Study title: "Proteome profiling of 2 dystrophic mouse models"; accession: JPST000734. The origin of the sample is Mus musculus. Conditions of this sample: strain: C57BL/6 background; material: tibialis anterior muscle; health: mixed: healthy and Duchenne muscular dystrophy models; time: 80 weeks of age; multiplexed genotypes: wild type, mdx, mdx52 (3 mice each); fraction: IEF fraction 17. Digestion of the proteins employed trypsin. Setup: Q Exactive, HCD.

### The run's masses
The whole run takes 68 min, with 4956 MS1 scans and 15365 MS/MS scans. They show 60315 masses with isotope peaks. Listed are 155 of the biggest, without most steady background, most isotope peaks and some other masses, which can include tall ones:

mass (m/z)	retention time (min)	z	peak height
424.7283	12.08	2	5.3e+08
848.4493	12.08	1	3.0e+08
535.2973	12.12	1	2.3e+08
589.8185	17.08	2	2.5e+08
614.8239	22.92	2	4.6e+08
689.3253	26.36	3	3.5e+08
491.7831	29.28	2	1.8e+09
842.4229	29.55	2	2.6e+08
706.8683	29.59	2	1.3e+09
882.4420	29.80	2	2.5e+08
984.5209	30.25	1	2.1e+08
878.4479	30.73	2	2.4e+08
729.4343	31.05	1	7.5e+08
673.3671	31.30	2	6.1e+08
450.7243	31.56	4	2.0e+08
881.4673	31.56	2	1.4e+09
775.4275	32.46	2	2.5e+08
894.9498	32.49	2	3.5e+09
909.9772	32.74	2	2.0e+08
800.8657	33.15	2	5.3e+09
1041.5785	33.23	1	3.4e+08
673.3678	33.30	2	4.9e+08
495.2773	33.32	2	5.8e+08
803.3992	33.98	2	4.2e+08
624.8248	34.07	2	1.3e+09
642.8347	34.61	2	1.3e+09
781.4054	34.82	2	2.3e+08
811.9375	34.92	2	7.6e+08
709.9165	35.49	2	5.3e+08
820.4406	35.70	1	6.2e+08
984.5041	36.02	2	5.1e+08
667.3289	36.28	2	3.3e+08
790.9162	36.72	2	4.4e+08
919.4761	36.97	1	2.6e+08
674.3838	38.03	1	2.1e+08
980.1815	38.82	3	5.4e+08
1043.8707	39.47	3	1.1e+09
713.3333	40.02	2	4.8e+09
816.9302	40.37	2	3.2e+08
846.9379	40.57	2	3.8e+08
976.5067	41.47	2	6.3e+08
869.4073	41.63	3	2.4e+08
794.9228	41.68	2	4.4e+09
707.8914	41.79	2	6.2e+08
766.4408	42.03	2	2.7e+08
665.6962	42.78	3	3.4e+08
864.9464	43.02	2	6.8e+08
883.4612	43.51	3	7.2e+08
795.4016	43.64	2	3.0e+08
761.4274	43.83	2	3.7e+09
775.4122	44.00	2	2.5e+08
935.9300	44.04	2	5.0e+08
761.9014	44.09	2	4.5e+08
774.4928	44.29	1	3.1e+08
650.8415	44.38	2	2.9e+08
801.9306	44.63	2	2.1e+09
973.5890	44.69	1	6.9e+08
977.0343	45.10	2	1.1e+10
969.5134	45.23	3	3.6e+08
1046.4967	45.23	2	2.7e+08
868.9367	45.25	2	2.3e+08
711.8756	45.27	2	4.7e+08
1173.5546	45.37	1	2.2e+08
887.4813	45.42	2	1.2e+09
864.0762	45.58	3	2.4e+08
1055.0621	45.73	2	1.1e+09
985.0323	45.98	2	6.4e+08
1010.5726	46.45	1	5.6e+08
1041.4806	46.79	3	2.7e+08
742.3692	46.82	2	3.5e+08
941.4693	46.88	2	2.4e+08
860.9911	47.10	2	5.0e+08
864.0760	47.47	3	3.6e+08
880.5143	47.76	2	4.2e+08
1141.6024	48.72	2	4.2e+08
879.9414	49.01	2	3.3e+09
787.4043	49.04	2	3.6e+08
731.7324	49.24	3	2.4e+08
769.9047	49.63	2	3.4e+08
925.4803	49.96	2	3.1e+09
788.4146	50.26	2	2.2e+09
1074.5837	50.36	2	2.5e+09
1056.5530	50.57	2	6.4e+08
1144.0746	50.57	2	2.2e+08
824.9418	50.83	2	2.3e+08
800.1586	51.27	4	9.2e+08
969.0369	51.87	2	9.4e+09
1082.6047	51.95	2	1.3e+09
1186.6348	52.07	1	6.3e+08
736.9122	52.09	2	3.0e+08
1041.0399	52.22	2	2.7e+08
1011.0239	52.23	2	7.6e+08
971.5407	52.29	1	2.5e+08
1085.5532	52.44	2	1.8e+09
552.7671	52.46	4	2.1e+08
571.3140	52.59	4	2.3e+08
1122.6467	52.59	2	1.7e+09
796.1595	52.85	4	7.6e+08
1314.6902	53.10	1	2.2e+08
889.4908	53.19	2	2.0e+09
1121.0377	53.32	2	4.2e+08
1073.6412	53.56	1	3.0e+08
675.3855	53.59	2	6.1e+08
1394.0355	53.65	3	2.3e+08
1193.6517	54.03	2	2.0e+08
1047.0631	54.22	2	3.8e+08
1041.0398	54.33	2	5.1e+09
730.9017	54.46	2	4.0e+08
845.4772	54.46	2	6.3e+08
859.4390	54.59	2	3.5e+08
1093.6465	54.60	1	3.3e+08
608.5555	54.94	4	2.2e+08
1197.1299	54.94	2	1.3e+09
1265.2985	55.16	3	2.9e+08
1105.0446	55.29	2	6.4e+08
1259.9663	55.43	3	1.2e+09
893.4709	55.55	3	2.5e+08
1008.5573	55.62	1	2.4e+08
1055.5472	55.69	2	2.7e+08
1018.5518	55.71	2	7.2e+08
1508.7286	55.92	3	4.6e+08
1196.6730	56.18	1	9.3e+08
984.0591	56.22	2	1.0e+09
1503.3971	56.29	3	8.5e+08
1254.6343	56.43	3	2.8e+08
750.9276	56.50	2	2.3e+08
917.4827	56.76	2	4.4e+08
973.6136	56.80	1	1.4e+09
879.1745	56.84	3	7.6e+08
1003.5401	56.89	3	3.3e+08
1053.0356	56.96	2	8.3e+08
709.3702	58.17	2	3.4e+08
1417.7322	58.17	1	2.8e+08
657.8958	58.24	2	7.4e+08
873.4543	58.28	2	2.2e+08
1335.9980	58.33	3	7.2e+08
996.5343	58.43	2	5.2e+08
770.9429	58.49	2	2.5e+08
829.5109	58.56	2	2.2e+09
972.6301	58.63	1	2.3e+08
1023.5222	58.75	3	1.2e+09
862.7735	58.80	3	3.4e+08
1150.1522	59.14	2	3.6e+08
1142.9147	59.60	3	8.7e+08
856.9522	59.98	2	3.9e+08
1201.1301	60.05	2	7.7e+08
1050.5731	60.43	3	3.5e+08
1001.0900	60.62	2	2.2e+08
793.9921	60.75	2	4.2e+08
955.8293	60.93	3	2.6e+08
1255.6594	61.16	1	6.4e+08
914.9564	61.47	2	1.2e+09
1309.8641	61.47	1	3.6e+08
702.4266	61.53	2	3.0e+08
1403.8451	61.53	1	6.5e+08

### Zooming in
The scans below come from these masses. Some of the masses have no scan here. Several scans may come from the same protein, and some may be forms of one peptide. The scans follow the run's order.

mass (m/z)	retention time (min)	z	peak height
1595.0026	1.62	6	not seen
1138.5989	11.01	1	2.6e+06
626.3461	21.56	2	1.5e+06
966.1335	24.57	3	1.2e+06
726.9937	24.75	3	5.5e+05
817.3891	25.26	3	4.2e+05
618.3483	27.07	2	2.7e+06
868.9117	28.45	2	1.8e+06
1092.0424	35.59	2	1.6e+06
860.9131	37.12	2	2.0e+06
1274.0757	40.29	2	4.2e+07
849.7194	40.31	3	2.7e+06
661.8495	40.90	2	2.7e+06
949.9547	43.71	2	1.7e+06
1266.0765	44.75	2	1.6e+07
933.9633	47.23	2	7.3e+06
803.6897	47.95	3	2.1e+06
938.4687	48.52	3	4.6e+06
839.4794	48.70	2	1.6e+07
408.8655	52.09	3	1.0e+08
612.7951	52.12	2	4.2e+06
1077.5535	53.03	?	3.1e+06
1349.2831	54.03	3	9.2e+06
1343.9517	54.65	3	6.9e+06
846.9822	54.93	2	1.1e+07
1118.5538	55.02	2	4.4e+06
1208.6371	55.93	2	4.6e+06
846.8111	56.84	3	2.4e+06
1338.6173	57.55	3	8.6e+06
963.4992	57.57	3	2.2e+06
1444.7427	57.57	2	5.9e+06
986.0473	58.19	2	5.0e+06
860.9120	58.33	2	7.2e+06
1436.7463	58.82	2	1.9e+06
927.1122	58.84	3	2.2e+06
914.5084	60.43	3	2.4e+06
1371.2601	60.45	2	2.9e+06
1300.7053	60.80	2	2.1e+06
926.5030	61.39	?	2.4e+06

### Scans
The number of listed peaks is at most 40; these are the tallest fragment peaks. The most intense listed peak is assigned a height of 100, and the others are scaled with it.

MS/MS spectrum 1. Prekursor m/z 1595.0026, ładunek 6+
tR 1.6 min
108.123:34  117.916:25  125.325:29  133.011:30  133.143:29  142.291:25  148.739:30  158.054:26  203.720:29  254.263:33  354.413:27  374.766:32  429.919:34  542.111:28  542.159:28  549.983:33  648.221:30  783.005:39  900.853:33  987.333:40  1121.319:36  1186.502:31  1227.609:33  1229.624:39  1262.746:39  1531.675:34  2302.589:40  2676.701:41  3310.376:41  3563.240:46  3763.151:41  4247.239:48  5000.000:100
Match: not identified

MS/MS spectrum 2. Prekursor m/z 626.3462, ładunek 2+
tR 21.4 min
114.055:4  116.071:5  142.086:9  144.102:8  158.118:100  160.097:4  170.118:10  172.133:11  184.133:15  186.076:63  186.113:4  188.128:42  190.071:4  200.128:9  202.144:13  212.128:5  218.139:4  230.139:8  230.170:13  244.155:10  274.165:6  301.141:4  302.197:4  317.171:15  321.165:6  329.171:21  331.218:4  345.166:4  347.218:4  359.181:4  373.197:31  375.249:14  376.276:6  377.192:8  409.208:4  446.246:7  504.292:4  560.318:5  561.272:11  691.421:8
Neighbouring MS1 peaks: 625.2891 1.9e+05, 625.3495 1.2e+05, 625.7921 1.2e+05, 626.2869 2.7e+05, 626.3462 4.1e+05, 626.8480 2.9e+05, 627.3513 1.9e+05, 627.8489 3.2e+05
Match: (+229.16)-TDDVSEK(+229.16)
Estimated confidence: 90%
Next best: none
Fragment assignments:
- intact tag, 230.170
- b1, 331.218
- y1, 376.276
- b2, 446.246
- b3, 561.272
- y4, 691.421

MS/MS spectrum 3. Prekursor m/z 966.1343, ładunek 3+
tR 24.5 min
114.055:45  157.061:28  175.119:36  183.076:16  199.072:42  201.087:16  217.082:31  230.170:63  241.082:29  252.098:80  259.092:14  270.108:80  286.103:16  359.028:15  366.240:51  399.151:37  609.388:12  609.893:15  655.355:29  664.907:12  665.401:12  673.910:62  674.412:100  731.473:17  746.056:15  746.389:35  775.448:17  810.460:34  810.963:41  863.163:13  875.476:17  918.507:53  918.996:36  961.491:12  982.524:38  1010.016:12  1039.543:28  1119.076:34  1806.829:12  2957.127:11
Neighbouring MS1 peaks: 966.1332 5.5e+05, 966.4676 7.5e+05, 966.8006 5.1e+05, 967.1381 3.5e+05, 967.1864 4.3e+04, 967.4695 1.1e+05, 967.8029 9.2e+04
Match: (+42.01)-ASSEEDGTNGASEASDEK(+229.16)EAAGK(+229.16)R
Estimated confidence: 90%
Next best: none
Fragment assignments:
- b1, 114.055
- y1, 175.119
- b2-H2O, 183.076
- internal SE-H2O, 199.072
- b2, 201.087
- internal SE, 217.082
- intact tag, 230.170
- internal EE-H2O, 241.082
- internal EE, 259.092
- b3-H2O, 270.108
- y5^2, 366.240
- b4-H2O, 399.151
- y7^2, 609.388
- y7^2 13C, 609.893
- y8-H2O^2, 664.907
- y8-NH3^2, 665.401
- y8^2, 673.910
- y8^2 13C, 674.412
- y5, 731.473
- y11^2, 810.460
- y11^2 13C, 810.963
- y13^2, 918.507
- y15^2, 982.524
- y16^2, 1039.543

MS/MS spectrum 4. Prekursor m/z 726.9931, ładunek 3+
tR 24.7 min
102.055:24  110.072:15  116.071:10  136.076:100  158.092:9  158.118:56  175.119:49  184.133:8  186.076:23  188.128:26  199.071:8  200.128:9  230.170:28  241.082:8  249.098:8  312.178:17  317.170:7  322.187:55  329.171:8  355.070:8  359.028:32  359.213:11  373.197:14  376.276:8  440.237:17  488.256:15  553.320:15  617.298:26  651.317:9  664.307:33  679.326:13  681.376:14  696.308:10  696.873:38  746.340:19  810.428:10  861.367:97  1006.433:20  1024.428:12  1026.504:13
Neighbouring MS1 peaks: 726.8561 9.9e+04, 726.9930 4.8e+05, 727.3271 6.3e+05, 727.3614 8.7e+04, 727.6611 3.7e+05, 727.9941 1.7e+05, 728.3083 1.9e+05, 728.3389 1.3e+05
Match: (+229.16)-EEEEDYESEEQLQHR
Estimated confidence: 99%
Next best: none
Fragment assignments:
- imm E, 102.055
- imm H, 110.072
- imm Y, 136.076
- y1-NH3, 158.092
- y1, 175.119
- intact tag, 230.170
- y2, 312.178
- b1, 359.213
- y3, 440.237
- b2, 488.256
- y4, 553.320
- b3, 617.298
- y5, 681.376
- b4, 746.340
- y6, 810.428
- b5, 861.367
- b6, 1024.428
- y8, 1026.504

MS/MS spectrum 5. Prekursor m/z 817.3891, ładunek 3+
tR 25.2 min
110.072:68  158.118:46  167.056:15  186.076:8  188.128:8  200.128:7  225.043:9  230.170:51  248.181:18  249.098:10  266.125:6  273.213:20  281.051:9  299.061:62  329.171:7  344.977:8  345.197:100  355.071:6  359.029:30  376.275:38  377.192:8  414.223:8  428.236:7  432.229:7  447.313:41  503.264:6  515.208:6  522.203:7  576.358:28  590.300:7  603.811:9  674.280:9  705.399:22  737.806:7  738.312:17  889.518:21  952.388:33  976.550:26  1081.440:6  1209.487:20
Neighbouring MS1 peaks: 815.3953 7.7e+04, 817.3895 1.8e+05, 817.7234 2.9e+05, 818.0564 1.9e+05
Match: (+229.16)-N(+0.98)SASSC(+57.02)DQEHQSALEEAK(+229.16)
Estimated confidence: 99%
Next best: none
Fragment assignments:
- imm H, 110.072
- intact tag, 230.170
- internal HQ, 266.125
- b1, 345.197
- y1, 376.275
- b2-H2O, 414.223
- b2, 432.229
- y2, 447.313
- b3, 503.264
- y3, 576.358
- b4, 590.300
- y4, 705.399
- b11^2, 737.806
- y6, 889.518
- b7, 952.388
- y7, 976.550
- b9, 1209.487

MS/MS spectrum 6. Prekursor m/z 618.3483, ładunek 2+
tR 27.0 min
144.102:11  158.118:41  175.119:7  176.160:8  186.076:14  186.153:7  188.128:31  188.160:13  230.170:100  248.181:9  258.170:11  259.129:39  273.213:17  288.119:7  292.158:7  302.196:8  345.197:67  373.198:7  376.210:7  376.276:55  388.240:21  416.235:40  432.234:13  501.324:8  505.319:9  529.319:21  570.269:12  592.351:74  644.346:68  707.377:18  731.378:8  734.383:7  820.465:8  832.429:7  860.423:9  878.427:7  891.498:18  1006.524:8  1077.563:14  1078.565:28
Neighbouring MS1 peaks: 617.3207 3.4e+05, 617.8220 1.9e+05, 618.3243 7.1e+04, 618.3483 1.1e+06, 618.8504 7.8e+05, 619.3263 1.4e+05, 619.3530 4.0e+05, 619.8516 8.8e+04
Match: (+229.16)-DALDSEK(+229.16)
Estimated confidence: 99%
Next best: none
Fragment assignments:
- intact tag, 230.170
- b1, 345.197
- y1, 376.276
- a2, 388.240
- b2, 416.235
- a3, 501.324
- y2, 505.319
- b3, 529.319
- y3, 592.351
- b4, 644.346
- y4, 707.377
- b5, 731.378
- y5, 820.465
- a6, 832.429
- b6, 860.423
- y6, 891.498

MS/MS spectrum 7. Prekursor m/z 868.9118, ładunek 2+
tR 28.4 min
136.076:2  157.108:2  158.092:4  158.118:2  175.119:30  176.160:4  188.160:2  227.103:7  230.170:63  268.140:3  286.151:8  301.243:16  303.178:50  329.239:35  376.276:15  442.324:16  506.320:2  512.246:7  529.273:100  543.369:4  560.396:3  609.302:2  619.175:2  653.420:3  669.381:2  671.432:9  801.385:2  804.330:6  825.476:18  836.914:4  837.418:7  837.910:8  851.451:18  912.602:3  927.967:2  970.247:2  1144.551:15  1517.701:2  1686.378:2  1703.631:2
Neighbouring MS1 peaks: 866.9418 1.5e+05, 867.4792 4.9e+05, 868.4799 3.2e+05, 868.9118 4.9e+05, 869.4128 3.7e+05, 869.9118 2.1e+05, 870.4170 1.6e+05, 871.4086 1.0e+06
Match: (+229.16)-VLTQM(+15.99)DC(+57.02)DPEQR
Estimated confidence: 99%
Next best: none
Fragment assignments:
- y1-H2O, 157.108
- y1-NH3, 158.092
- y1, 175.119
- internal PE, 227.103
- intact tag, 230.170
- y2-NH3, 286.151
- a1, 301.243
- y2, 303.178
- b1, 329.239
- b2, 442.324
- y4-NH3, 512.246
- y4, 529.273
- b3, 543.369
- b4-H2O, 653.420
- b4, 671.432
- y6, 804.330
- precursor-CH4SO^2, 836.914
- precursor-CH4SO^2 13C, 837.418
- b8-CH4SO, 1144.551

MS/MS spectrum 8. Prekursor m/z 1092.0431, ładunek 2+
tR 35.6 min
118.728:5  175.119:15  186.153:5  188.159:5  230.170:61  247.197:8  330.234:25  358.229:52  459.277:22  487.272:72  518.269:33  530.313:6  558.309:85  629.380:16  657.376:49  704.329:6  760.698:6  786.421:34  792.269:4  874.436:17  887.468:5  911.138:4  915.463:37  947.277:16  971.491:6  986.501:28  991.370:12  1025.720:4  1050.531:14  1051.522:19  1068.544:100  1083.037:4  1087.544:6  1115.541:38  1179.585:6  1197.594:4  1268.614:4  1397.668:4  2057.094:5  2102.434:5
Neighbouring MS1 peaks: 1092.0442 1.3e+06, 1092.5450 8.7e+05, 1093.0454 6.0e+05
Match: (+229.16)-QEAVEEAEPPGLGEGAQSR
Estimated confidence: 99%
Next best: none
Fragment assignments:
- y1, 175.119
- intact tag, 230.170
- a1, 330.234
- b1, 358.229
- a2, 459.277
- b2, 487.272
- y5, 518.269
- a3, 530.313
- b3, 558.309
- a4, 629.380
- b4, 657.376
- y7, 704.329
- b5, 786.421
- y9, 874.436
- a6, 887.468
- b6, 915.463
- y10, 971.491
- b7, 986.501
- y11-H2O, 1050.531
- y11-NH3, 1051.522
- y11, 1068.544
- precursor-H2O^2, 1083.037
- a8, 1087.544
- b8, 1115.541
- y12-H2O, 1179.585
- y12, 1197.594
- y13, 1268.614
- y14, 1397.668

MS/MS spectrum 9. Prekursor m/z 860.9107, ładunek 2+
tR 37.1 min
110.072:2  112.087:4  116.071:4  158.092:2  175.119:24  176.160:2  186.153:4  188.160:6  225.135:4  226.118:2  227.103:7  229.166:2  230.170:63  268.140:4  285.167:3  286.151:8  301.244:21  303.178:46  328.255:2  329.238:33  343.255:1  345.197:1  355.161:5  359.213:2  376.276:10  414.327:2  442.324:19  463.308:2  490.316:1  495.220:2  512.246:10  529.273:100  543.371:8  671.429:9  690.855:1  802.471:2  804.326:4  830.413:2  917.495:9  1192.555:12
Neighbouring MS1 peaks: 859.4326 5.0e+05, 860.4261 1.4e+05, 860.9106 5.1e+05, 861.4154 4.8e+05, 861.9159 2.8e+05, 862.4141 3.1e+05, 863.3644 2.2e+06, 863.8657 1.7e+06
Compared with scan 7, the neutral mass is about 16.00 Da lighter. Shared peaks include scan 7's b1, b2, b3, b4, y1, y2, y4 and y6.
Match: (+229.16)-VLTQMDC(+57.02)DPEQR
Estimated confidence: 99%
Next best: none
Fragment assignments:
- imm R-NH3, 112.087
- y1-NH3, 158.092
- y1, 175.119
- internal PE, 227.103
- intact tag, 230.170
- y2-H2O, 285.167
- y2-NH3, 286.151
- a1, 301.244
- y2, 303.178
- b1, 329.238
- internal PEQ, 355.161
- a2, 414.327
- b2, 442.324
- y4-NH3, 512.246
- y4, 529.273
- b3, 543.371
- b4, 671.429
- b5, 802.471
- y6, 804.326
- b6, 917.495
- b8, 1192.555

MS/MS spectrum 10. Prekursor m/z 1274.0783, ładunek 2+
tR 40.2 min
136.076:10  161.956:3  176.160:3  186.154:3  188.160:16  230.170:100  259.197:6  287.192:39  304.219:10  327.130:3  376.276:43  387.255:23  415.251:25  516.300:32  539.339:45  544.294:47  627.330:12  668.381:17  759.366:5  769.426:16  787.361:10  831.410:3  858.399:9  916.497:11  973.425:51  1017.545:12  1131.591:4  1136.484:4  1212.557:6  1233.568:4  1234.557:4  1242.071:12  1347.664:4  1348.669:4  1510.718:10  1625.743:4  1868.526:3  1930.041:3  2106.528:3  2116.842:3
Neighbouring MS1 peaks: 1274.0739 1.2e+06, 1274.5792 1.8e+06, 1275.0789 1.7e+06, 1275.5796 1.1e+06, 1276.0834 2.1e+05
Match: (+229.16)-GQEM(+15.99)C(+57.02)ADYSENTFTEYK(+229.16)
Estimated confidence: 99%
Next best: none
Fragment assignments:
- imm Y, 136.076
- intact tag, 230.170
- a1, 259.197
- b1, 287.192
- y1, 376.276
- a2, 387.255
- b2, 415.251
- a3, 516.300
- y2, 539.339
- b3, 544.294
- b4-CH4SO, 627.330
- y3, 668.381
- y4, 769.426
- b5-CH4SO, 787.361
- b6-CH4SO, 858.399
- y5, 916.497
- b7-CH4SO, 973.425
- y6, 1017.545
- y7, 1131.591
- b8-CH4SO, 1136.484
- precursor-CH4SO^2, 1242.071
- y9, 1347.664
- y9 13C, 1348.669
- y10, 1510.718
- y11, 1625.743

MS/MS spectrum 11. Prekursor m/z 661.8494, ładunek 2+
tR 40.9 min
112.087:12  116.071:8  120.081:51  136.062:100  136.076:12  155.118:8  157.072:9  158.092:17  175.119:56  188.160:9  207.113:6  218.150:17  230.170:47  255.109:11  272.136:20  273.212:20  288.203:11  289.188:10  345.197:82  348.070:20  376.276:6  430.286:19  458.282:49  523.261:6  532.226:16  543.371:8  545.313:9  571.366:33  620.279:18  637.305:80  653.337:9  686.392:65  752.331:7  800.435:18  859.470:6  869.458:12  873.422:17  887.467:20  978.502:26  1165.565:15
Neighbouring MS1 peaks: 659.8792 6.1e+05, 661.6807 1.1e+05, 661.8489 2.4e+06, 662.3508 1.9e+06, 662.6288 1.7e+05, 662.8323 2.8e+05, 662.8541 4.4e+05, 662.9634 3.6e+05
Match: (+229.16)-DLIDNSFNR
Estimated confidence: 99%
Next best: none
Fragment assignments:
- imm R-NH3, 112.087
- imm F, 120.081
- y1-NH3, 158.092
- y1, 175.119
- intact tag, 230.170
- y2-NH3, 272.136
- b1, 345.197
- a2, 430.286
- b2, 458.282
- y4, 523.261
- a3, 543.371
- b3, 571.366
- y5-NH3, 620.279
- y5, 637.305
- precursor-NH3^2, 653.337
- b4, 686.392
- y6, 752.331
- b5, 800.435
- a6, 859.470
- b6-H2O, 869.458
- b6, 887.467
- y8, 978.502

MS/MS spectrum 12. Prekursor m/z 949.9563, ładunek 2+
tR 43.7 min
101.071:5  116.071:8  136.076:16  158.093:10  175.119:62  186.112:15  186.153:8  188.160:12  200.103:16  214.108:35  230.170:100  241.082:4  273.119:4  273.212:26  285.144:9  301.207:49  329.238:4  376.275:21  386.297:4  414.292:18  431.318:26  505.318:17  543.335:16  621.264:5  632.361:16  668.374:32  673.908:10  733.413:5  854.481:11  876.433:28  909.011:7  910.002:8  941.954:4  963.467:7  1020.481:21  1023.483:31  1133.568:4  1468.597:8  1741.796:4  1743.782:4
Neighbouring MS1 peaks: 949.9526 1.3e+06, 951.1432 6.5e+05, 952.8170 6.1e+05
Match: (+229.16)-ALW(+31.99)EDSGIQNAYDR
Estimated confidence: 90%
Next best: none
Fragment assignments:
- imm Q, 101.071
- imm Y, 136.076
- y1-NH3, 158.093
- y1, 175.119
- intact tag, 230.170
- y2-NH3, 273.119
- a1, 273.212
- b1, 301.207
- a2, 386.297
- b2, 414.292
- y5-NH3, 621.264
- b3, 632.361
- b5, 876.433
- b6, 963.467
- b7, 1020.481
- y9, 1023.483
- b8, 1133.568
- y12-NH3, 1468.597

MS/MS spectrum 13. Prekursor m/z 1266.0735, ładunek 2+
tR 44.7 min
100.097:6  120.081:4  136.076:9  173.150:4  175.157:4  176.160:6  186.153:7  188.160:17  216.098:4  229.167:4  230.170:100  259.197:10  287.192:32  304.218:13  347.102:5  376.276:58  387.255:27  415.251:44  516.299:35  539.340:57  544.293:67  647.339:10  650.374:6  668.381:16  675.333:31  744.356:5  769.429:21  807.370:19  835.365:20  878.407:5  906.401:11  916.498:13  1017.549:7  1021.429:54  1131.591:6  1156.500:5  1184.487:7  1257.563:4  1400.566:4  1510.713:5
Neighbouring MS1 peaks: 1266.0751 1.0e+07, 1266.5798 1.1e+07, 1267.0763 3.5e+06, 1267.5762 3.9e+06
Compared with scan 10, this peptide measures about 16.01 Da lighter. The peaks in common include that scan's b3, y1, y2, y3, y4, y5, y6 and y7.
Match: (+229.16)-GQEMC(+57.02)ADYSENTFTEYK(+229.16)
Estimated confidence: 99%
Next best: none
Fragment assignments:
- imm F, 120.081
- imm Y, 136.076
- internal NT, 216.098
- intact tag, 230.170
- a1, 259.197
- b1, 287.192
- internal C(+57.02)AD, 347.102
- y1, 376.276
- a2, 387.255
- b2, 415.251
- a3, 516.299
- y2, 539.340
- b3, 544.293
- a4, 647.339
- y3-H2O, 650.374
- y3, 668.381
- b4, 675.333
- y4, 769.429
- a5, 807.370
- b5, 835.365
- a6, 878.407
- b6, 906.401
- y5, 916.498
- y6, 1017.549
- b7, 1021.429
- y7, 1131.591
- a8, 1156.500
- b8, 1184.487
- precursor-NH3^2, 1257.563
- b10, 1400.566

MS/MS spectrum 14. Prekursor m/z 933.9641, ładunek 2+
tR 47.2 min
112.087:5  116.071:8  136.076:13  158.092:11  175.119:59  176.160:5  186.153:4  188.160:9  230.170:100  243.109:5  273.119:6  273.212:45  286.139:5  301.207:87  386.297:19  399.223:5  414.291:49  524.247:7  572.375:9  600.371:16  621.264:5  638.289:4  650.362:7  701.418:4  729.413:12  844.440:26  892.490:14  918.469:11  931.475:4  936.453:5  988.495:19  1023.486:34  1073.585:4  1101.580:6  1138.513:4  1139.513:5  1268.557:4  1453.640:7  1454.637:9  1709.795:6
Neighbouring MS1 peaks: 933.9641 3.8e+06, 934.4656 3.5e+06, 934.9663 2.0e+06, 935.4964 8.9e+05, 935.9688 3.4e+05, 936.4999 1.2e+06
Relative to scan 12, this peptide measures about 31.98 Da lighter. Shared peaks include scan 12's b1, b2, y1 and y9. Moved by the same mass: scan 12's b3 to 600.371, b5 to 844.440, b6 to 931.475, b7 to 988.495, b8 to 1101.580.
Match: (+229.16)-ALWEDSGIQNAYDR
Estimated confidence: 99%
Next best: none
Fragment assignments:
- imm R-NH3, 112.087
- imm Y, 136.076
- y1-NH3, 158.092
- y1, 175.119
- intact tag, 230.170
- internal QN, 243.109
- y2-NH3, 273.119
- a1, 273.212
- b1, 301.207
- a2, 386.297
- b2, 414.291
- y4, 524.247
- a3, 572.375
- b3, 600.371
- y5-NH3, 621.264
- y5, 638.289
- a4, 701.418
- b4, 729.413
- b5, 844.440
- b6, 931.475
- y8, 936.453
- b7, 988.495
- y9, 1023.486
- a8, 1073.585
- b8, 1101.580
- y10, 1138.513
- y10 13C, 1139.513
- y12, 1453.640
- y12 13C, 1454.637

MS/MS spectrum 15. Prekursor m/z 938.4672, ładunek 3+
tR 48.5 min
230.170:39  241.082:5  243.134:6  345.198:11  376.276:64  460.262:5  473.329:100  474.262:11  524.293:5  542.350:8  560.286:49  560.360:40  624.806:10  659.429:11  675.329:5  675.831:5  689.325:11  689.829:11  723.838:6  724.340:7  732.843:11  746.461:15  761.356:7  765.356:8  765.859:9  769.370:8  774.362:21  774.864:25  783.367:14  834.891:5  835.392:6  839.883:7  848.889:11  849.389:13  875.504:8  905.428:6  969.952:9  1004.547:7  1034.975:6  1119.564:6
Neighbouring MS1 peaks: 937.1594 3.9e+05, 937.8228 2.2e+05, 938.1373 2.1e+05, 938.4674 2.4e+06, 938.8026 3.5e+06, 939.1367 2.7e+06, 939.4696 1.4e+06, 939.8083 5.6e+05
Match: (+229.16)-DRFGLEGDEESTMLEESVSPK(+229.16)
Estimated confidence: 99%
Next best: none
Fragment assignments:
- intact tag, 230.170
- internal LE, 243.134
- b1, 345.198
- y1, 376.276
- y2, 473.329
- b6^2, 474.262
- y3-H2O, 542.350
- b8^2, 560.286
- y3, 560.360
- b9^2, 624.806
- y4, 659.429
- b10^2, 689.325
- b10^2 13C, 689.829
- b11-H2O^2, 723.838
- b11-H2O^2 13C, 724.340
- b11^2, 732.843
- y5, 746.461
- b12-H2O^2, 774.362
- b12-H2O^2 13C, 774.864
- b12^2, 783.367
- b13-H2O^2, 839.883
- b13^2, 848.889
- b13^2 13C, 849.389
- y6, 875.504
- b14^2, 905.428
- b15^2, 969.952
- b8, 1119.564

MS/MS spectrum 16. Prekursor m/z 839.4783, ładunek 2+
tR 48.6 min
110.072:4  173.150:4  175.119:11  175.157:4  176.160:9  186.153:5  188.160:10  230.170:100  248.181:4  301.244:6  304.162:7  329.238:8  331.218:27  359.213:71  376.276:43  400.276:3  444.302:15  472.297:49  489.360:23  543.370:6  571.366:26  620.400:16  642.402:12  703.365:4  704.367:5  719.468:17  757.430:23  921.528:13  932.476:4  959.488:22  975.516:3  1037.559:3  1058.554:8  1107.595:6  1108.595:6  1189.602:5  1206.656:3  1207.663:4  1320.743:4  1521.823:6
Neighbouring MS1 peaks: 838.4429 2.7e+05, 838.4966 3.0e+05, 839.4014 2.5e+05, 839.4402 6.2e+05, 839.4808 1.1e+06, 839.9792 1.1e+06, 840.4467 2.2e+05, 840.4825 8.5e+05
Match: (+229.16)-EIVADSDVMLK(+229.16)
Estimated confidence: 99%
Next best: none
Fragment assignments:
- intact tag, 230.170
- a1, 331.218
- b1, 359.213
- y1, 376.276
- a2, 444.302
- b2, 472.297
- y2, 489.360
- a3, 543.370
- b3, 571.366
- y3, 620.400
- b4, 642.402
- y4, 719.468
- b5, 757.430
- y6, 921.528
- b7, 959.488
- b8, 1058.554
- y8, 1107.595
- y8 13C, 1108.595
- b9, 1189.602
- y9, 1206.656
- y9 13C, 1207.663

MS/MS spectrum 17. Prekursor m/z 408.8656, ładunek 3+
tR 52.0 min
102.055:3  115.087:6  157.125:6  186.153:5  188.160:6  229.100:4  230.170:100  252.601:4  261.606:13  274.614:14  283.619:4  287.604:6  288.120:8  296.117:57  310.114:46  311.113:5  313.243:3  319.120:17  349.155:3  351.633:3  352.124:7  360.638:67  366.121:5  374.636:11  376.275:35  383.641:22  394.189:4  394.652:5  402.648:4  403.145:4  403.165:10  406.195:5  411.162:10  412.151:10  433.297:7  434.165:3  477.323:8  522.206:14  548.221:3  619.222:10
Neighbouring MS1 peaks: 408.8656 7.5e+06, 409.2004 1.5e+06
Match: (+42.01)-M(+15.99)PNM(+15.99)AETK(+229.16)
Estimated confidence: 90%
Next best: none
Fragment assignments:
- imm E, 102.055
- intact tag, 230.170
- y1, 376.275
- y2, 477.323
- b5, 619.222

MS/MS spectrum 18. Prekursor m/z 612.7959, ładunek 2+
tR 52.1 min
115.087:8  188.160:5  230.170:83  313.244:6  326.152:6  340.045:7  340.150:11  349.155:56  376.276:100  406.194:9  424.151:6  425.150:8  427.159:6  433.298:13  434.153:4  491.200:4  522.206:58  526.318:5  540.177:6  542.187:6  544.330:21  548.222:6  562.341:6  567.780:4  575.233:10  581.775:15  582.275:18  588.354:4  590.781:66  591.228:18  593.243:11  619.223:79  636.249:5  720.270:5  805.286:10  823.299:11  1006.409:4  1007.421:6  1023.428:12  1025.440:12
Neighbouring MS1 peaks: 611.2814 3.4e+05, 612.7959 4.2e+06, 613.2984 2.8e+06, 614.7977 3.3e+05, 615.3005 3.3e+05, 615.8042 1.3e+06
Match: (+42.01)-M(+15.99)PNM(+15.99)AETK(+229.16)
Estimated confidence: 85%
Next best: none
Fragment assignments:
- intact tag, 230.170
- y1, 376.276
- y3-H2O, 588.354
- a5, 591.228
- b5, 619.223

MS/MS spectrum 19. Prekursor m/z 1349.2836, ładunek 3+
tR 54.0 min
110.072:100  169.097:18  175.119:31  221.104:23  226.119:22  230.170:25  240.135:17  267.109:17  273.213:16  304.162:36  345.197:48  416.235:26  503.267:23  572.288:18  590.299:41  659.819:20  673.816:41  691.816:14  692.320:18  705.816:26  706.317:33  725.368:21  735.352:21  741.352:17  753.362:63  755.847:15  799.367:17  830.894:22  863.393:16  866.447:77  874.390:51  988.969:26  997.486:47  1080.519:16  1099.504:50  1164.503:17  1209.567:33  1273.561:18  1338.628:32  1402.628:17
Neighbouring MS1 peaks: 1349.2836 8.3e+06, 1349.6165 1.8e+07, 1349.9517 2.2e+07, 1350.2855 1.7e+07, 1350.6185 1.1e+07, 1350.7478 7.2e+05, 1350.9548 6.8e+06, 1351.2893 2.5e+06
Match: (+229.16)-DASSYLMM(+15.99)EHVSGALSDLSFGEAPAAPQPSM(+15.99)SSEER
Estimated confidence: 90%
Next best: none
Fragment assignments:
- imm H, 110.072
- internal AP, 169.097
- y1, 175.119
- internal PQ, 226.119
- intact tag, 230.170
- internal APA, 240.135
- internal EH, 267.109
- y2, 304.162
- b1, 345.197
- b2, 416.235
- b3, 503.267
- b4-H2O, 572.288
- b4, 590.299
- b10^2, 705.816
- b10^2 13C, 706.317
- a5, 725.368
- b5-H2O, 735.352
- b5, 753.362
- b6, 866.447
- y8-CH4SO, 874.390
- b7, 997.486
- b8-CH4SO, 1080.519
- y10-CH4SO, 1099.504
- b9-CH4SO, 1209.567
- b9, 1273.561
- y13-CH4SO, 1338.628
- y13, 1402.628

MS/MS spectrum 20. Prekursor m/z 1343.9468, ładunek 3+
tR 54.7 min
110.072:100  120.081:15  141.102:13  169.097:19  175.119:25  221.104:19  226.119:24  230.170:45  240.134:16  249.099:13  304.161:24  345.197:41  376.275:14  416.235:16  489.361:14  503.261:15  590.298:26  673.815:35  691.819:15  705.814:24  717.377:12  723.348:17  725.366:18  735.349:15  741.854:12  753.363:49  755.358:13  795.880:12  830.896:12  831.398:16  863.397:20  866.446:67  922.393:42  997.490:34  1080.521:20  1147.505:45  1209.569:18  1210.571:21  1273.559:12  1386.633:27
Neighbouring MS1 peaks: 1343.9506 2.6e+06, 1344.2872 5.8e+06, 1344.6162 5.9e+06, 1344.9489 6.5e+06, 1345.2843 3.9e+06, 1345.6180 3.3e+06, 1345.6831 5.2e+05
Compared with scan 19, the neutral mass is about 16.01 Da lighter. Recurring here: that scan's b4, b5, b6, b7, b9, b10^2, y1 and y2. Moved by the same mass: scan 19's y13 to 1386.633.
Match: (+229.16)-DASSYLMM(+15.99)EHVSGALSDLSFGEAPAAPQPSMSSEER
Estimated confidence: 90%
Next best: none
Fragment assignments:
- imm H, 110.072
- imm F, 120.081
- internal AP-CO, 141.102
- internal AP, 169.097
- y1, 175.119
- internal PQ, 226.119
- intact tag, 230.170
- internal APA, 240.134
- y2, 304.161
- b1, 345.197
- b2, 416.235
- b3, 503.261
- b4, 590.298
- b10^2, 705.814
- a5, 725.366
- b5-H2O, 735.349
- b5, 753.363
- b6, 866.446
- y8, 922.393
- b7, 997.490
- b8-CH4SO, 1080.521
- y10, 1147.505
- b9-CH4SO, 1209.569
- b9-CH4SO 13C, 1210.571
- b9, 1273.559
- y13, 1386.633

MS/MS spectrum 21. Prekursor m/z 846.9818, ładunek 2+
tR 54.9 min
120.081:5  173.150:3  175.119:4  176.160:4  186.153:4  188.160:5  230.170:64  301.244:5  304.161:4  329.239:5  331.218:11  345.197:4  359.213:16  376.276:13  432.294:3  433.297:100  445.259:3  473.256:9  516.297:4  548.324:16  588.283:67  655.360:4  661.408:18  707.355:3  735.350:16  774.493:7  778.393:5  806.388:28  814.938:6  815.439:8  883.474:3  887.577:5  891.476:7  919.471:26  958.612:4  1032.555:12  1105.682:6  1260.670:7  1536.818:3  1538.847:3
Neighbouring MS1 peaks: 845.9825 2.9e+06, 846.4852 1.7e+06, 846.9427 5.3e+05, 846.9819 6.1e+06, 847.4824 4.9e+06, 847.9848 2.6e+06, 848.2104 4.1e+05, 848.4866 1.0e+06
Match: (+229.16)-ENDFALIIDGK(+229.16)
Estimated confidence: 99%
Next best: none
Fragment assignments:
- imm F, 120.081
- intact tag, 230.170
- a1, 331.218
- b1, 359.213
- y1, 376.276
- y2, 433.297
- a2, 445.259
- b2, 473.256
- y3, 548.324
- b3, 588.283
- y4, 661.408
- a4, 707.355
- b4, 735.350
- y5, 774.493
- a5, 778.393
- b5, 806.388
- y6, 887.577
- a6, 891.476
- b6, 919.471
- y7, 958.612
- b7, 1032.555
- y8, 1105.682
- b9, 1260.670

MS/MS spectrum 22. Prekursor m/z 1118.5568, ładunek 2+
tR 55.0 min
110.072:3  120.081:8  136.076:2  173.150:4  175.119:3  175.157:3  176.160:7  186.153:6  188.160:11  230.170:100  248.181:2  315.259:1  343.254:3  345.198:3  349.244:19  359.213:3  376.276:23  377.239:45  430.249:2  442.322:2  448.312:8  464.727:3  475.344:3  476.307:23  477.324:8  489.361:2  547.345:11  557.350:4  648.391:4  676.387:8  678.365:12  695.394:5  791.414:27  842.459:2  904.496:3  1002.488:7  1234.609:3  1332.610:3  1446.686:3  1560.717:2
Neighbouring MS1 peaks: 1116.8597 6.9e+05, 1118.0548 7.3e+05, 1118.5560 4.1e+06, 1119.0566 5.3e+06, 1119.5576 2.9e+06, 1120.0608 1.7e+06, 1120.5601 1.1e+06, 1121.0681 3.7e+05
Match: (+229.16)-FVAEDLSQDC(+57.02)FW(+31.99)TK(+229.16)
Estimated confidence: 90%
Next best: none
Fragment assignments:
- imm F, 120.081
- intact tag, 230.170
- a1, 349.244
- y1, 376.276
- b1, 377.239
- a2, 448.312
- b2, 476.307
- y2, 477.324
- b3, 547.345
- a4, 648.391
- b4, 676.387
- y3-NH3, 678.365
- y3, 695.394
- b5, 791.414
- y4, 842.459
- b6, 904.496
- y5, 1002.488
- b9, 1234.609
- y8, 1332.610
- y10, 1560.717

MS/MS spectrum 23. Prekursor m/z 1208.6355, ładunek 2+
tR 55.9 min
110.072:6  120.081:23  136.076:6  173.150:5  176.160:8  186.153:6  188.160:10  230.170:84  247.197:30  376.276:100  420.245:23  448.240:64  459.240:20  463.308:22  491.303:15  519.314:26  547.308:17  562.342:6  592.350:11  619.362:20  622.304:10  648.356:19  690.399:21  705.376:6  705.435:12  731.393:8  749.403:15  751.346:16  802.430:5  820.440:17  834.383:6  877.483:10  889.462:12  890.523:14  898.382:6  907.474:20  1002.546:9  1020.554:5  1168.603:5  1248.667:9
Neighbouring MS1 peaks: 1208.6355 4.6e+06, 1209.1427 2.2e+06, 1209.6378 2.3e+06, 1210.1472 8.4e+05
Match: (+229.16)-W(+31.99)VTTASLLDYDTVAGADK(+229.16)
Estimated confidence: 90%
Next best: none
Fragment assignments:
- imm Y, 136.076
- intact tag, 230.170
- y1, 376.276
- a1, 420.245
- b1, 448.240
- y2, 491.303
- a2, 519.314
- b2, 547.308
- y3, 562.342
- y4, 619.362
- b3, 648.356
- y5, 690.399
- b4-H2O, 731.393
- b4, 749.403
- b5-H2O, 802.430
- b5, 820.440
- b6-H2O, 889.462
- y7, 890.523
- b6, 907.474
- b7-H2O, 1002.546
- b7, 1020.554
- y9, 1168.603
- b9, 1248.667

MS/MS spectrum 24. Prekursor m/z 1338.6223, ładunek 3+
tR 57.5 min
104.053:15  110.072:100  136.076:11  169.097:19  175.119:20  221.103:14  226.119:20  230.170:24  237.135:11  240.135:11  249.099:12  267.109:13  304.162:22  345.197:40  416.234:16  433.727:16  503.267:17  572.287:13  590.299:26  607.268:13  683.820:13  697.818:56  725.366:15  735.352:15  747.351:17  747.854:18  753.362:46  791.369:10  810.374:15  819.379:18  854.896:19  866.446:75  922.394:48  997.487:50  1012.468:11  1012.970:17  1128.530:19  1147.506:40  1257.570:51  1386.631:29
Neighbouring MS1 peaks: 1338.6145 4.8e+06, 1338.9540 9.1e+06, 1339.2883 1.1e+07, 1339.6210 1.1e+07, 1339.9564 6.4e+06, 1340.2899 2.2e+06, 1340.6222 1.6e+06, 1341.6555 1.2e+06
Compared with scan 20, this peptide measures about 15.97 Da lighter. The peaks in common include that scan's b5, b6, b7, y1, y2, y8, y10 and y13. Moved by the same mass, divided by the ion's charge: scan 20's b9 to 1257.570, b10^2 to 697.818.
Match: (+229.16)-DASSYLMMEHVSGALSDLSFGEAPAAPQPSMSSEER
Estimated confidence: 99%
Next best: none
Fragment assignments:
- imm M, 104.053
- imm H, 110.072
- imm Y, 136.076
- internal AP, 169.097
- y1, 175.119
- internal PQ, 226.119
- intact tag, 230.170
- internal HV, 237.135
- internal APA, 240.135
- internal EH-H2O, 249.099
- internal EH, 267.109
- y2, 304.162
- b1, 345.197
- b2, 416.234
- b3, 503.267
- b4-H2O, 572.287
- b4, 590.299
- y5, 607.268
- b10^2, 697.818
- a5, 725.366
- b5-H2O, 735.352
- b11^2, 747.351
- b11^2 13C, 747.854
- b5, 753.362
- b13-H2O^2, 810.374
- b13^2, 819.379
- b14^2, 854.896
- b6, 866.446
- y8, 922.394
- b7, 997.487
- b17^2, 1012.468
- b17^2 13C, 1012.970
- b8, 1128.530
- y10, 1147.506
- b9, 1257.570
- y13, 1386.631

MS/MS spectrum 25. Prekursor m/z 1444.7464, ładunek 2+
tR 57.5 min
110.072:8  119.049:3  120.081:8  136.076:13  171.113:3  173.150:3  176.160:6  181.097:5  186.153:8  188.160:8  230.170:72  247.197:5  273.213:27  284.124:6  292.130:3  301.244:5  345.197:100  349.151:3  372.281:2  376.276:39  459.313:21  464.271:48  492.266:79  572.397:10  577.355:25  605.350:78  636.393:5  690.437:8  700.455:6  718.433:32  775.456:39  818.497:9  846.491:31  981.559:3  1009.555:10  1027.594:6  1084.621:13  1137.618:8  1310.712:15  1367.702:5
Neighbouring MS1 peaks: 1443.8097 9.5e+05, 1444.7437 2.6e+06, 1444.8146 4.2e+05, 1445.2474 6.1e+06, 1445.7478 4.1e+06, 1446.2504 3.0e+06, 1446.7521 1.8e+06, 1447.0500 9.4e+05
Match: (+229.16)-DFLLGAYQTEFPEGPTEQLM(+15.99)K(+229.16)
Estimated confidence: 99%
Next best: none
Fragment assignments:
- imm F, 120.081
- imm Y, 136.076
- internal LG, 171.113
- intact tag, 230.170
- internal PEG, 284.124
- internal YQ, 292.130
- b1, 345.197
- y1, 376.276
- y2-CH4SO, 459.313
- a2, 464.271
- b2, 492.266
- y3-CH4SO, 572.397
- a3, 577.355
- b3, 605.350
- y3, 636.393
- a4, 690.437
- y4-CH4SO, 700.455
- b4, 718.433
- b5, 775.456
- a6, 818.497
- b6, 846.491
- a7, 981.559
- b7, 1009.555
- y7-CH4SO, 1027.594
- y8-CH4SO, 1084.621
- b8, 1137.618
- y10-CH4SO, 1310.712
- b10, 1367.702

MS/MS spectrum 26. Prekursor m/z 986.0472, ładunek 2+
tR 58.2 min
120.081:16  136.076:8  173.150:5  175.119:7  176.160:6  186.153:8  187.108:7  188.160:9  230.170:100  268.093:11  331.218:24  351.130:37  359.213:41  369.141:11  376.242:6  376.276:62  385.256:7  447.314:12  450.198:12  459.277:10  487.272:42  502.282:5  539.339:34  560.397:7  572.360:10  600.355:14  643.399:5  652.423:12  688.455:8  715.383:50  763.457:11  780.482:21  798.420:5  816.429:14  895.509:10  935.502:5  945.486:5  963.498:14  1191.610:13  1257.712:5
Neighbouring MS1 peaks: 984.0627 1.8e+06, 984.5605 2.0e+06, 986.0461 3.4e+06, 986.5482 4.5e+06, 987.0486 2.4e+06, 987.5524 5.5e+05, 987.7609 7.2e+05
Match: (+229.16)-EQLDTFIDQLYK(+229.16)
Estimated confidence: 99%
Next best: none
Fragment assignments:
- imm F, 120.081
- imm Y, 136.076
- intact tag, 230.170
- a1, 331.218
- b1, 359.213
- y1, 376.276
- a2, 459.277
- b2, 487.272
- y2, 539.339
- a3, 572.360
- b3, 600.355
- y3, 652.423
- b4, 715.383
- y4-NH3, 763.457
- y4, 780.482
- b5-H2O, 798.420
- b5, 816.429
- y5, 895.509
- a6, 935.502
- b6-H2O, 945.486
- b6, 963.498
- b8, 1191.610

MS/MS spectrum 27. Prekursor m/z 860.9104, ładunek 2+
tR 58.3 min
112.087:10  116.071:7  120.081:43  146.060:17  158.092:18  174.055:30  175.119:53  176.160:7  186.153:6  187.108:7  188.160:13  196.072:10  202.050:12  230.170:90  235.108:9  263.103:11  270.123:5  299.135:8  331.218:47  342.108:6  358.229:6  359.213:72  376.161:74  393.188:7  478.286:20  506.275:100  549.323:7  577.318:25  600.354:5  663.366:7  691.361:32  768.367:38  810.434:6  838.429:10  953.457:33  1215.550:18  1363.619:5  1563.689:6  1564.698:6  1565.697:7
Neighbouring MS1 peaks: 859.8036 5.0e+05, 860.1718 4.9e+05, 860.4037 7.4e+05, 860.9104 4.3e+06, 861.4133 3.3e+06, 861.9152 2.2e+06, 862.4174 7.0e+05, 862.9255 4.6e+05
Match: (+229.16)-EFANFDFDIW(+31.99)R
Estimated confidence: 90%
Next best: none
Fragment assignments:
- imm R-NH3, 112.087
- imm F, 120.081
- y1-NH3, 158.092
- y1, 175.119
- intact tag, 230.170
- internal FD-CO, 235.108
- internal FD, 263.103
- a1, 331.218
- b1, 359.213
- y2-NH3, 376.161
- y2, 393.188
- a2, 478.286
- a3, 549.323
- b3, 577.318
- a4, 663.366
- b4, 691.361
- y5, 768.367
- a5, 810.434
- b5, 838.429
- b6, 953.457
- b8, 1215.550

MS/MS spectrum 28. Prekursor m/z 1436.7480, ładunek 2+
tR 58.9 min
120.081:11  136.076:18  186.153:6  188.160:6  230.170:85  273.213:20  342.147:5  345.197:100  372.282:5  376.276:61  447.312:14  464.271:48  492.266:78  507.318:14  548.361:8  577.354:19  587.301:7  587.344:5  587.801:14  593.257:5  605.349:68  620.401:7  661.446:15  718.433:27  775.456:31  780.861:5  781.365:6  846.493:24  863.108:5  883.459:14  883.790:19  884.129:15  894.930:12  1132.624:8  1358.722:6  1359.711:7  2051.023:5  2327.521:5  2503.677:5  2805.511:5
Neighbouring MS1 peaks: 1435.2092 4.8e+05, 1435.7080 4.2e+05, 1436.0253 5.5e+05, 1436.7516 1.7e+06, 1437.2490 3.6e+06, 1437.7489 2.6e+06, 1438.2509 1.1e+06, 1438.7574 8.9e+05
Against scan 25, this peptide measures about 16.00 Da lighter. The peaks in common include scan 25's b1, b2, b3, b4, b5, b6 and y1. Moved by the same mass: that scan's y3 to 620.401.
Match: (+229.16)-DFLLGAYQTEFPEGPTEQLMK(+229.16)
Estimated confidence: 99%
Next best: none
Fragment assignments:
- imm F, 120.081
- imm Y, 136.076
- intact tag, 230.170
- b1, 345.197
- y1, 376.276
- a2, 464.271
- b2, 492.266
- y2, 507.318
- a3, 577.354
- b3-H2O, 587.344
- b3, 605.349
- y3, 620.401
- b4, 718.433
- b5, 775.456
- b6, 846.493
- y8, 1132.624
- y10, 1358.722

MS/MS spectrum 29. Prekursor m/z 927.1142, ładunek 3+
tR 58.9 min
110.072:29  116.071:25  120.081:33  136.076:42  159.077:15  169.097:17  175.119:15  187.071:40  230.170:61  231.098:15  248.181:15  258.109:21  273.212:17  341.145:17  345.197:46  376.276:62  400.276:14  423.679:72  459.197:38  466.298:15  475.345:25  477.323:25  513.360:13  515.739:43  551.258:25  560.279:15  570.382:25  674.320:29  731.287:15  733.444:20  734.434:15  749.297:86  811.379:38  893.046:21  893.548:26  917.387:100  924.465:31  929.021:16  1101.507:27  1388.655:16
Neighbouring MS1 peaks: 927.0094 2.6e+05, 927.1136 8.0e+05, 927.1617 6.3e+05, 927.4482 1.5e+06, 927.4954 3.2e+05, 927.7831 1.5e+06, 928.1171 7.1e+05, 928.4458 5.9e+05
Match: (+229.16)-N(+0.98)EC(+57.02)DPALALLSDYVLHNSNTM(+15.99)R
Estimated confidence: 55%
Next best: none
Fragment assignments:
- imm H, 110.072
- imm Y, 136.076
- y1, 175.119
- intact tag, 230.170
- b1, 345.197
- y5-CH4SO, 560.279
- y6-CH4SO, 674.320
- b4-H2O, 731.287
- b4, 749.297
- y7-CH4SO, 811.379
- b6, 917.387
- y8-CH4SO, 924.465
- b8, 1101.507
- y12-CH4SO, 1388.655

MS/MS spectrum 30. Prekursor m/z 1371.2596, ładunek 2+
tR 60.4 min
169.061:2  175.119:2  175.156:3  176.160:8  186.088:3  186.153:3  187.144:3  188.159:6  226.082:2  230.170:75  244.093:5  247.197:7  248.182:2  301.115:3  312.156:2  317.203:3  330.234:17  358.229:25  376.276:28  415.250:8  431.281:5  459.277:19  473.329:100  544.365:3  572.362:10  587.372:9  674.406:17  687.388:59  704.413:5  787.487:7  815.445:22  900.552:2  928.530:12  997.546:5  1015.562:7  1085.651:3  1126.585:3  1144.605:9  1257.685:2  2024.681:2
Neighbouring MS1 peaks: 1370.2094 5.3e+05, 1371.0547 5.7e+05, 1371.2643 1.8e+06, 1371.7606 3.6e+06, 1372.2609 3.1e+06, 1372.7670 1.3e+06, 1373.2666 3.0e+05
Match: (+229.16)-QTLDQLSEIGQDVGQLLSNPK(+229.16)
Estimated confidence: 99%
Next best: none
Fragment assignments:
- internal GQ, 186.088
- intact tag, 230.170
- internal DQ, 244.093
- internal GQD, 301.115
- a1, 330.234
- b1, 358.229
- y1, 376.276
- a2, 431.281
- b2, 459.277
- y2, 473.329
- a3, 544.365
- b3, 572.362
- y3, 587.372
- y4, 674.406
- b4, 687.388
- y5, 787.487
- b5, 815.445
- b6, 928.530
- b7-H2O, 997.546
- b7, 1015.562
- y8, 1085.651
- b8-H2O, 1126.585
- b8, 1144.605
- b9, 1257.685

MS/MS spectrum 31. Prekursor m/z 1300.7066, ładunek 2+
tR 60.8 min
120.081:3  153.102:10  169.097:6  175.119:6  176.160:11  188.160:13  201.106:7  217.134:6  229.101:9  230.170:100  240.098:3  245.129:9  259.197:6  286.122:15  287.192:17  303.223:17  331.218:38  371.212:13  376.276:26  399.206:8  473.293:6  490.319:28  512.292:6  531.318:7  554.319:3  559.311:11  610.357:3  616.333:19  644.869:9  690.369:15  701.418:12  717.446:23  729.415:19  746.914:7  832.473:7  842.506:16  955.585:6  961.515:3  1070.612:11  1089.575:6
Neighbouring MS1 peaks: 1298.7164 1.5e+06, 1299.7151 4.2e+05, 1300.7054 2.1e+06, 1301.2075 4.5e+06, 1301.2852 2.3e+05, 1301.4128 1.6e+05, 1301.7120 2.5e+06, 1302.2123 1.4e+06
Match: (+229.16)-TPMGIILDALEQQEDNINK(+229.16)
Estimated confidence: 99%
Next best: none
Fragment assignments:
- internal PM-CO, 201.106
- internal PM, 229.101
- intact tag, 230.170
- internal PMG, 286.122
- a1, 303.223
- b1, 331.218
- y1, 376.276
- internal PMGI, 399.206
- y2-NH3, 473.293
- y2, 490.319
- internal PMGII, 512.292
- a3, 531.318
- b3, 559.311
- b4, 616.333
- a5, 701.418
- y4, 717.446
- b5, 729.415
- y5, 832.473
- b6, 842.506
- b7, 955.585
- y6, 961.515
- b8, 1070.612
- y7, 1089.575

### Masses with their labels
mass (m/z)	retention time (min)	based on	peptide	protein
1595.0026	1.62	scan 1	not assigned	-
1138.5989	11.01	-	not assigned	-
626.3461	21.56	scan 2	(+229.16)-TDDVSEK(+229.16)	Atp8a1
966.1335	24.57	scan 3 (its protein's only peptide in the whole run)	(+42.01)-ASSEEDGTNGASEASDEK(+229.16)EAAGK(+229.16)R	Hacd1 (rests on one peptide)
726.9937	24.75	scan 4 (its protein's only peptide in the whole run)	(+229.16)-EEEEDYESEEQLQHR	Coq9 (rests on one peptide)
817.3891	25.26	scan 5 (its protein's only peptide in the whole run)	(+229.16)-N(+0.98)SASSC(+57.02)DQEHQSALEEAK(+229.16)	Smoc2 (rests on one peptide)
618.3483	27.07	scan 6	(+229.16)-DALDSEK(+229.16)	Diaph1
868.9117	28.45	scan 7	(+229.16)-VLTQM(+15.99)DC(+57.02)DPEQR	Dst
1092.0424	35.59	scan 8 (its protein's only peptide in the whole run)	(+229.16)-QEAVEEAEPPGLGEGAQSR	Prkag3 (rests on one peptide)
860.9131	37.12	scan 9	(+229.16)-VLTQMDC(+57.02)DPEQR	Dst
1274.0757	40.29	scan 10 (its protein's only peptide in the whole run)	(+229.16)-GQEM(+15.99)C(+57.02)ADYSENTFTEYK(+229.16)	Gc (rests on one peptide)
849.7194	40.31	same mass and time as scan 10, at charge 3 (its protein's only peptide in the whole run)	(+229.16)-GQEM(+15.99)C(+57.02)ADYSENTFTEYK(+229.16)	Gc (rests on one peptide)
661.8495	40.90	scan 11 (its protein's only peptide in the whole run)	(+229.16)-DLIDNSFNR	Ftsj3 (rests on one peptide)
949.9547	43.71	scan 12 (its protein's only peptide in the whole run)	(+229.16)-ALW(+31.99)EDSGIQNAYDR	Gna13 (rests on one peptide)
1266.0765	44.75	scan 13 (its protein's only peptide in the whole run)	(+229.16)-GQEMC(+57.02)ADYSENTFTEYK(+229.16)	Gc (rests on one peptide)
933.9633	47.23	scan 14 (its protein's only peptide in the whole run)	(+229.16)-ALWEDSGIQNAYDR	Gna13 (rests on one peptide)
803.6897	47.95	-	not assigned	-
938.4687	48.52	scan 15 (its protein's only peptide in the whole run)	(+229.16)-DRFGLEGDEESTMLEESVSPK(+229.16)	Tln2 (rests on one peptide)
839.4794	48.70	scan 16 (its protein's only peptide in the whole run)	(+229.16)-EIVADSDVMLK(+229.16)	Nt5c3a (rests on one peptide)
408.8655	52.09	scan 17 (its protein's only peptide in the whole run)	(+42.01)-M(+15.99)PNM(+15.99)AETK(+229.16)	Miip (rests on one peptide)
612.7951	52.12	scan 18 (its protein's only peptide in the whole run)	(+42.01)-M(+15.99)PNM(+15.99)AETK(+229.16)	Miip (rests on one peptide)
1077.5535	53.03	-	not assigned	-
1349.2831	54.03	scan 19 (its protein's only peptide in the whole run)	(+229.16)-DASSYLMM(+15.99)EHVSGALSDLSFGEAPAAPQPSM(+15.99)SSEER	Gyg1 (rests on one peptide)
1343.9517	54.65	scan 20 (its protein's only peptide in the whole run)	(+229.16)-DASSYLMM(+15.99)EHVSGALSDLSFGEAPAAPQPSMSSEER	Gyg1 (rests on one peptide)
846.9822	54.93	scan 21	(+229.16)-ENDFALIIDGK(+229.16)	Atp8a1
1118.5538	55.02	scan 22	(+229.16)-FVAEDLSQDC(+57.02)FW(+31.99)TK(+229.16)	Diaph1
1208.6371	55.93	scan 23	(+229.16)-W(+31.99)VTTASLLDYDTVAGADK(+229.16)	Sf3b3
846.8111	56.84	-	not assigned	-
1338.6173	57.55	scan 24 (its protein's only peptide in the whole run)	(+229.16)-DASSYLMMEHVSGALSDLSFGEAPAAPQPSMSSEER	Gyg1 (rests on one peptide)
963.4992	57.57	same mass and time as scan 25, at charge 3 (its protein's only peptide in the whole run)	(+229.16)-DFLLGAYQTEFPEGPTEQLM(+15.99)K(+229.16)	Ephx2 (rests on one peptide)
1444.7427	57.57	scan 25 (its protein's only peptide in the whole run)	(+229.16)-DFLLGAYQTEFPEGPTEQLM(+15.99)K(+229.16)	Ephx2 (rests on one peptide)
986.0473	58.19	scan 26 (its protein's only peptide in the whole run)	(+229.16)-EQLDTFIDQLYK(+229.16)	Smyd5 (rests on one peptide)
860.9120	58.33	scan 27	(+229.16)-EFANFDFDIW(+31.99)R	Dst
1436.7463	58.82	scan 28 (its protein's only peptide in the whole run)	(+229.16)-DFLLGAYQTEFPEGPTEQLMK(+229.16)	Ephx2 (rests on one peptide)
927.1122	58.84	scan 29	(+229.16)-N(+0.98)EC(+57.02)DPALALLSDYVLHNSNTM(+15.99)R (uncertain)	Psmd2, if the peptide is right
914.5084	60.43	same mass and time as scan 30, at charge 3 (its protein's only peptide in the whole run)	(+229.16)-QTLDQLSEIGQDVGQLLSNPK(+229.16)	Utrn (rests on one peptide)
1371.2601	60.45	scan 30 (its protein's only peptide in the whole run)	(+229.16)-QTLDQLSEIGQDVGQLLSNPK(+229.16)	Utrn (rests on one peptide)
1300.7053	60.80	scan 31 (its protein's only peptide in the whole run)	(+229.16)-TPMGIILDALEQQEDNINK(+229.16)	Arl6ip5 (rests on one peptide)
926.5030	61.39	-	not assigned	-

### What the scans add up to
- Scans 2 and 21: 2 peptides of Phospholipid-transporting ATPase IA (Atp8a1, P70704). These scans cover residues 21-27 and 737-747 of its 1164 residues.
- Scans 6 and 22: 2 peptides of Protein diaphanous homolog 1 (Diaph1, O08808). These scans cover residues 512-518 and 770-783 of its 1255 residues.
- Scans 7, 9 and 27: 2 peptides of Dystonin (Dst, Q91ZU6). These scans cover residues 3182-3193 and 7000-7010 of its 7393 residues.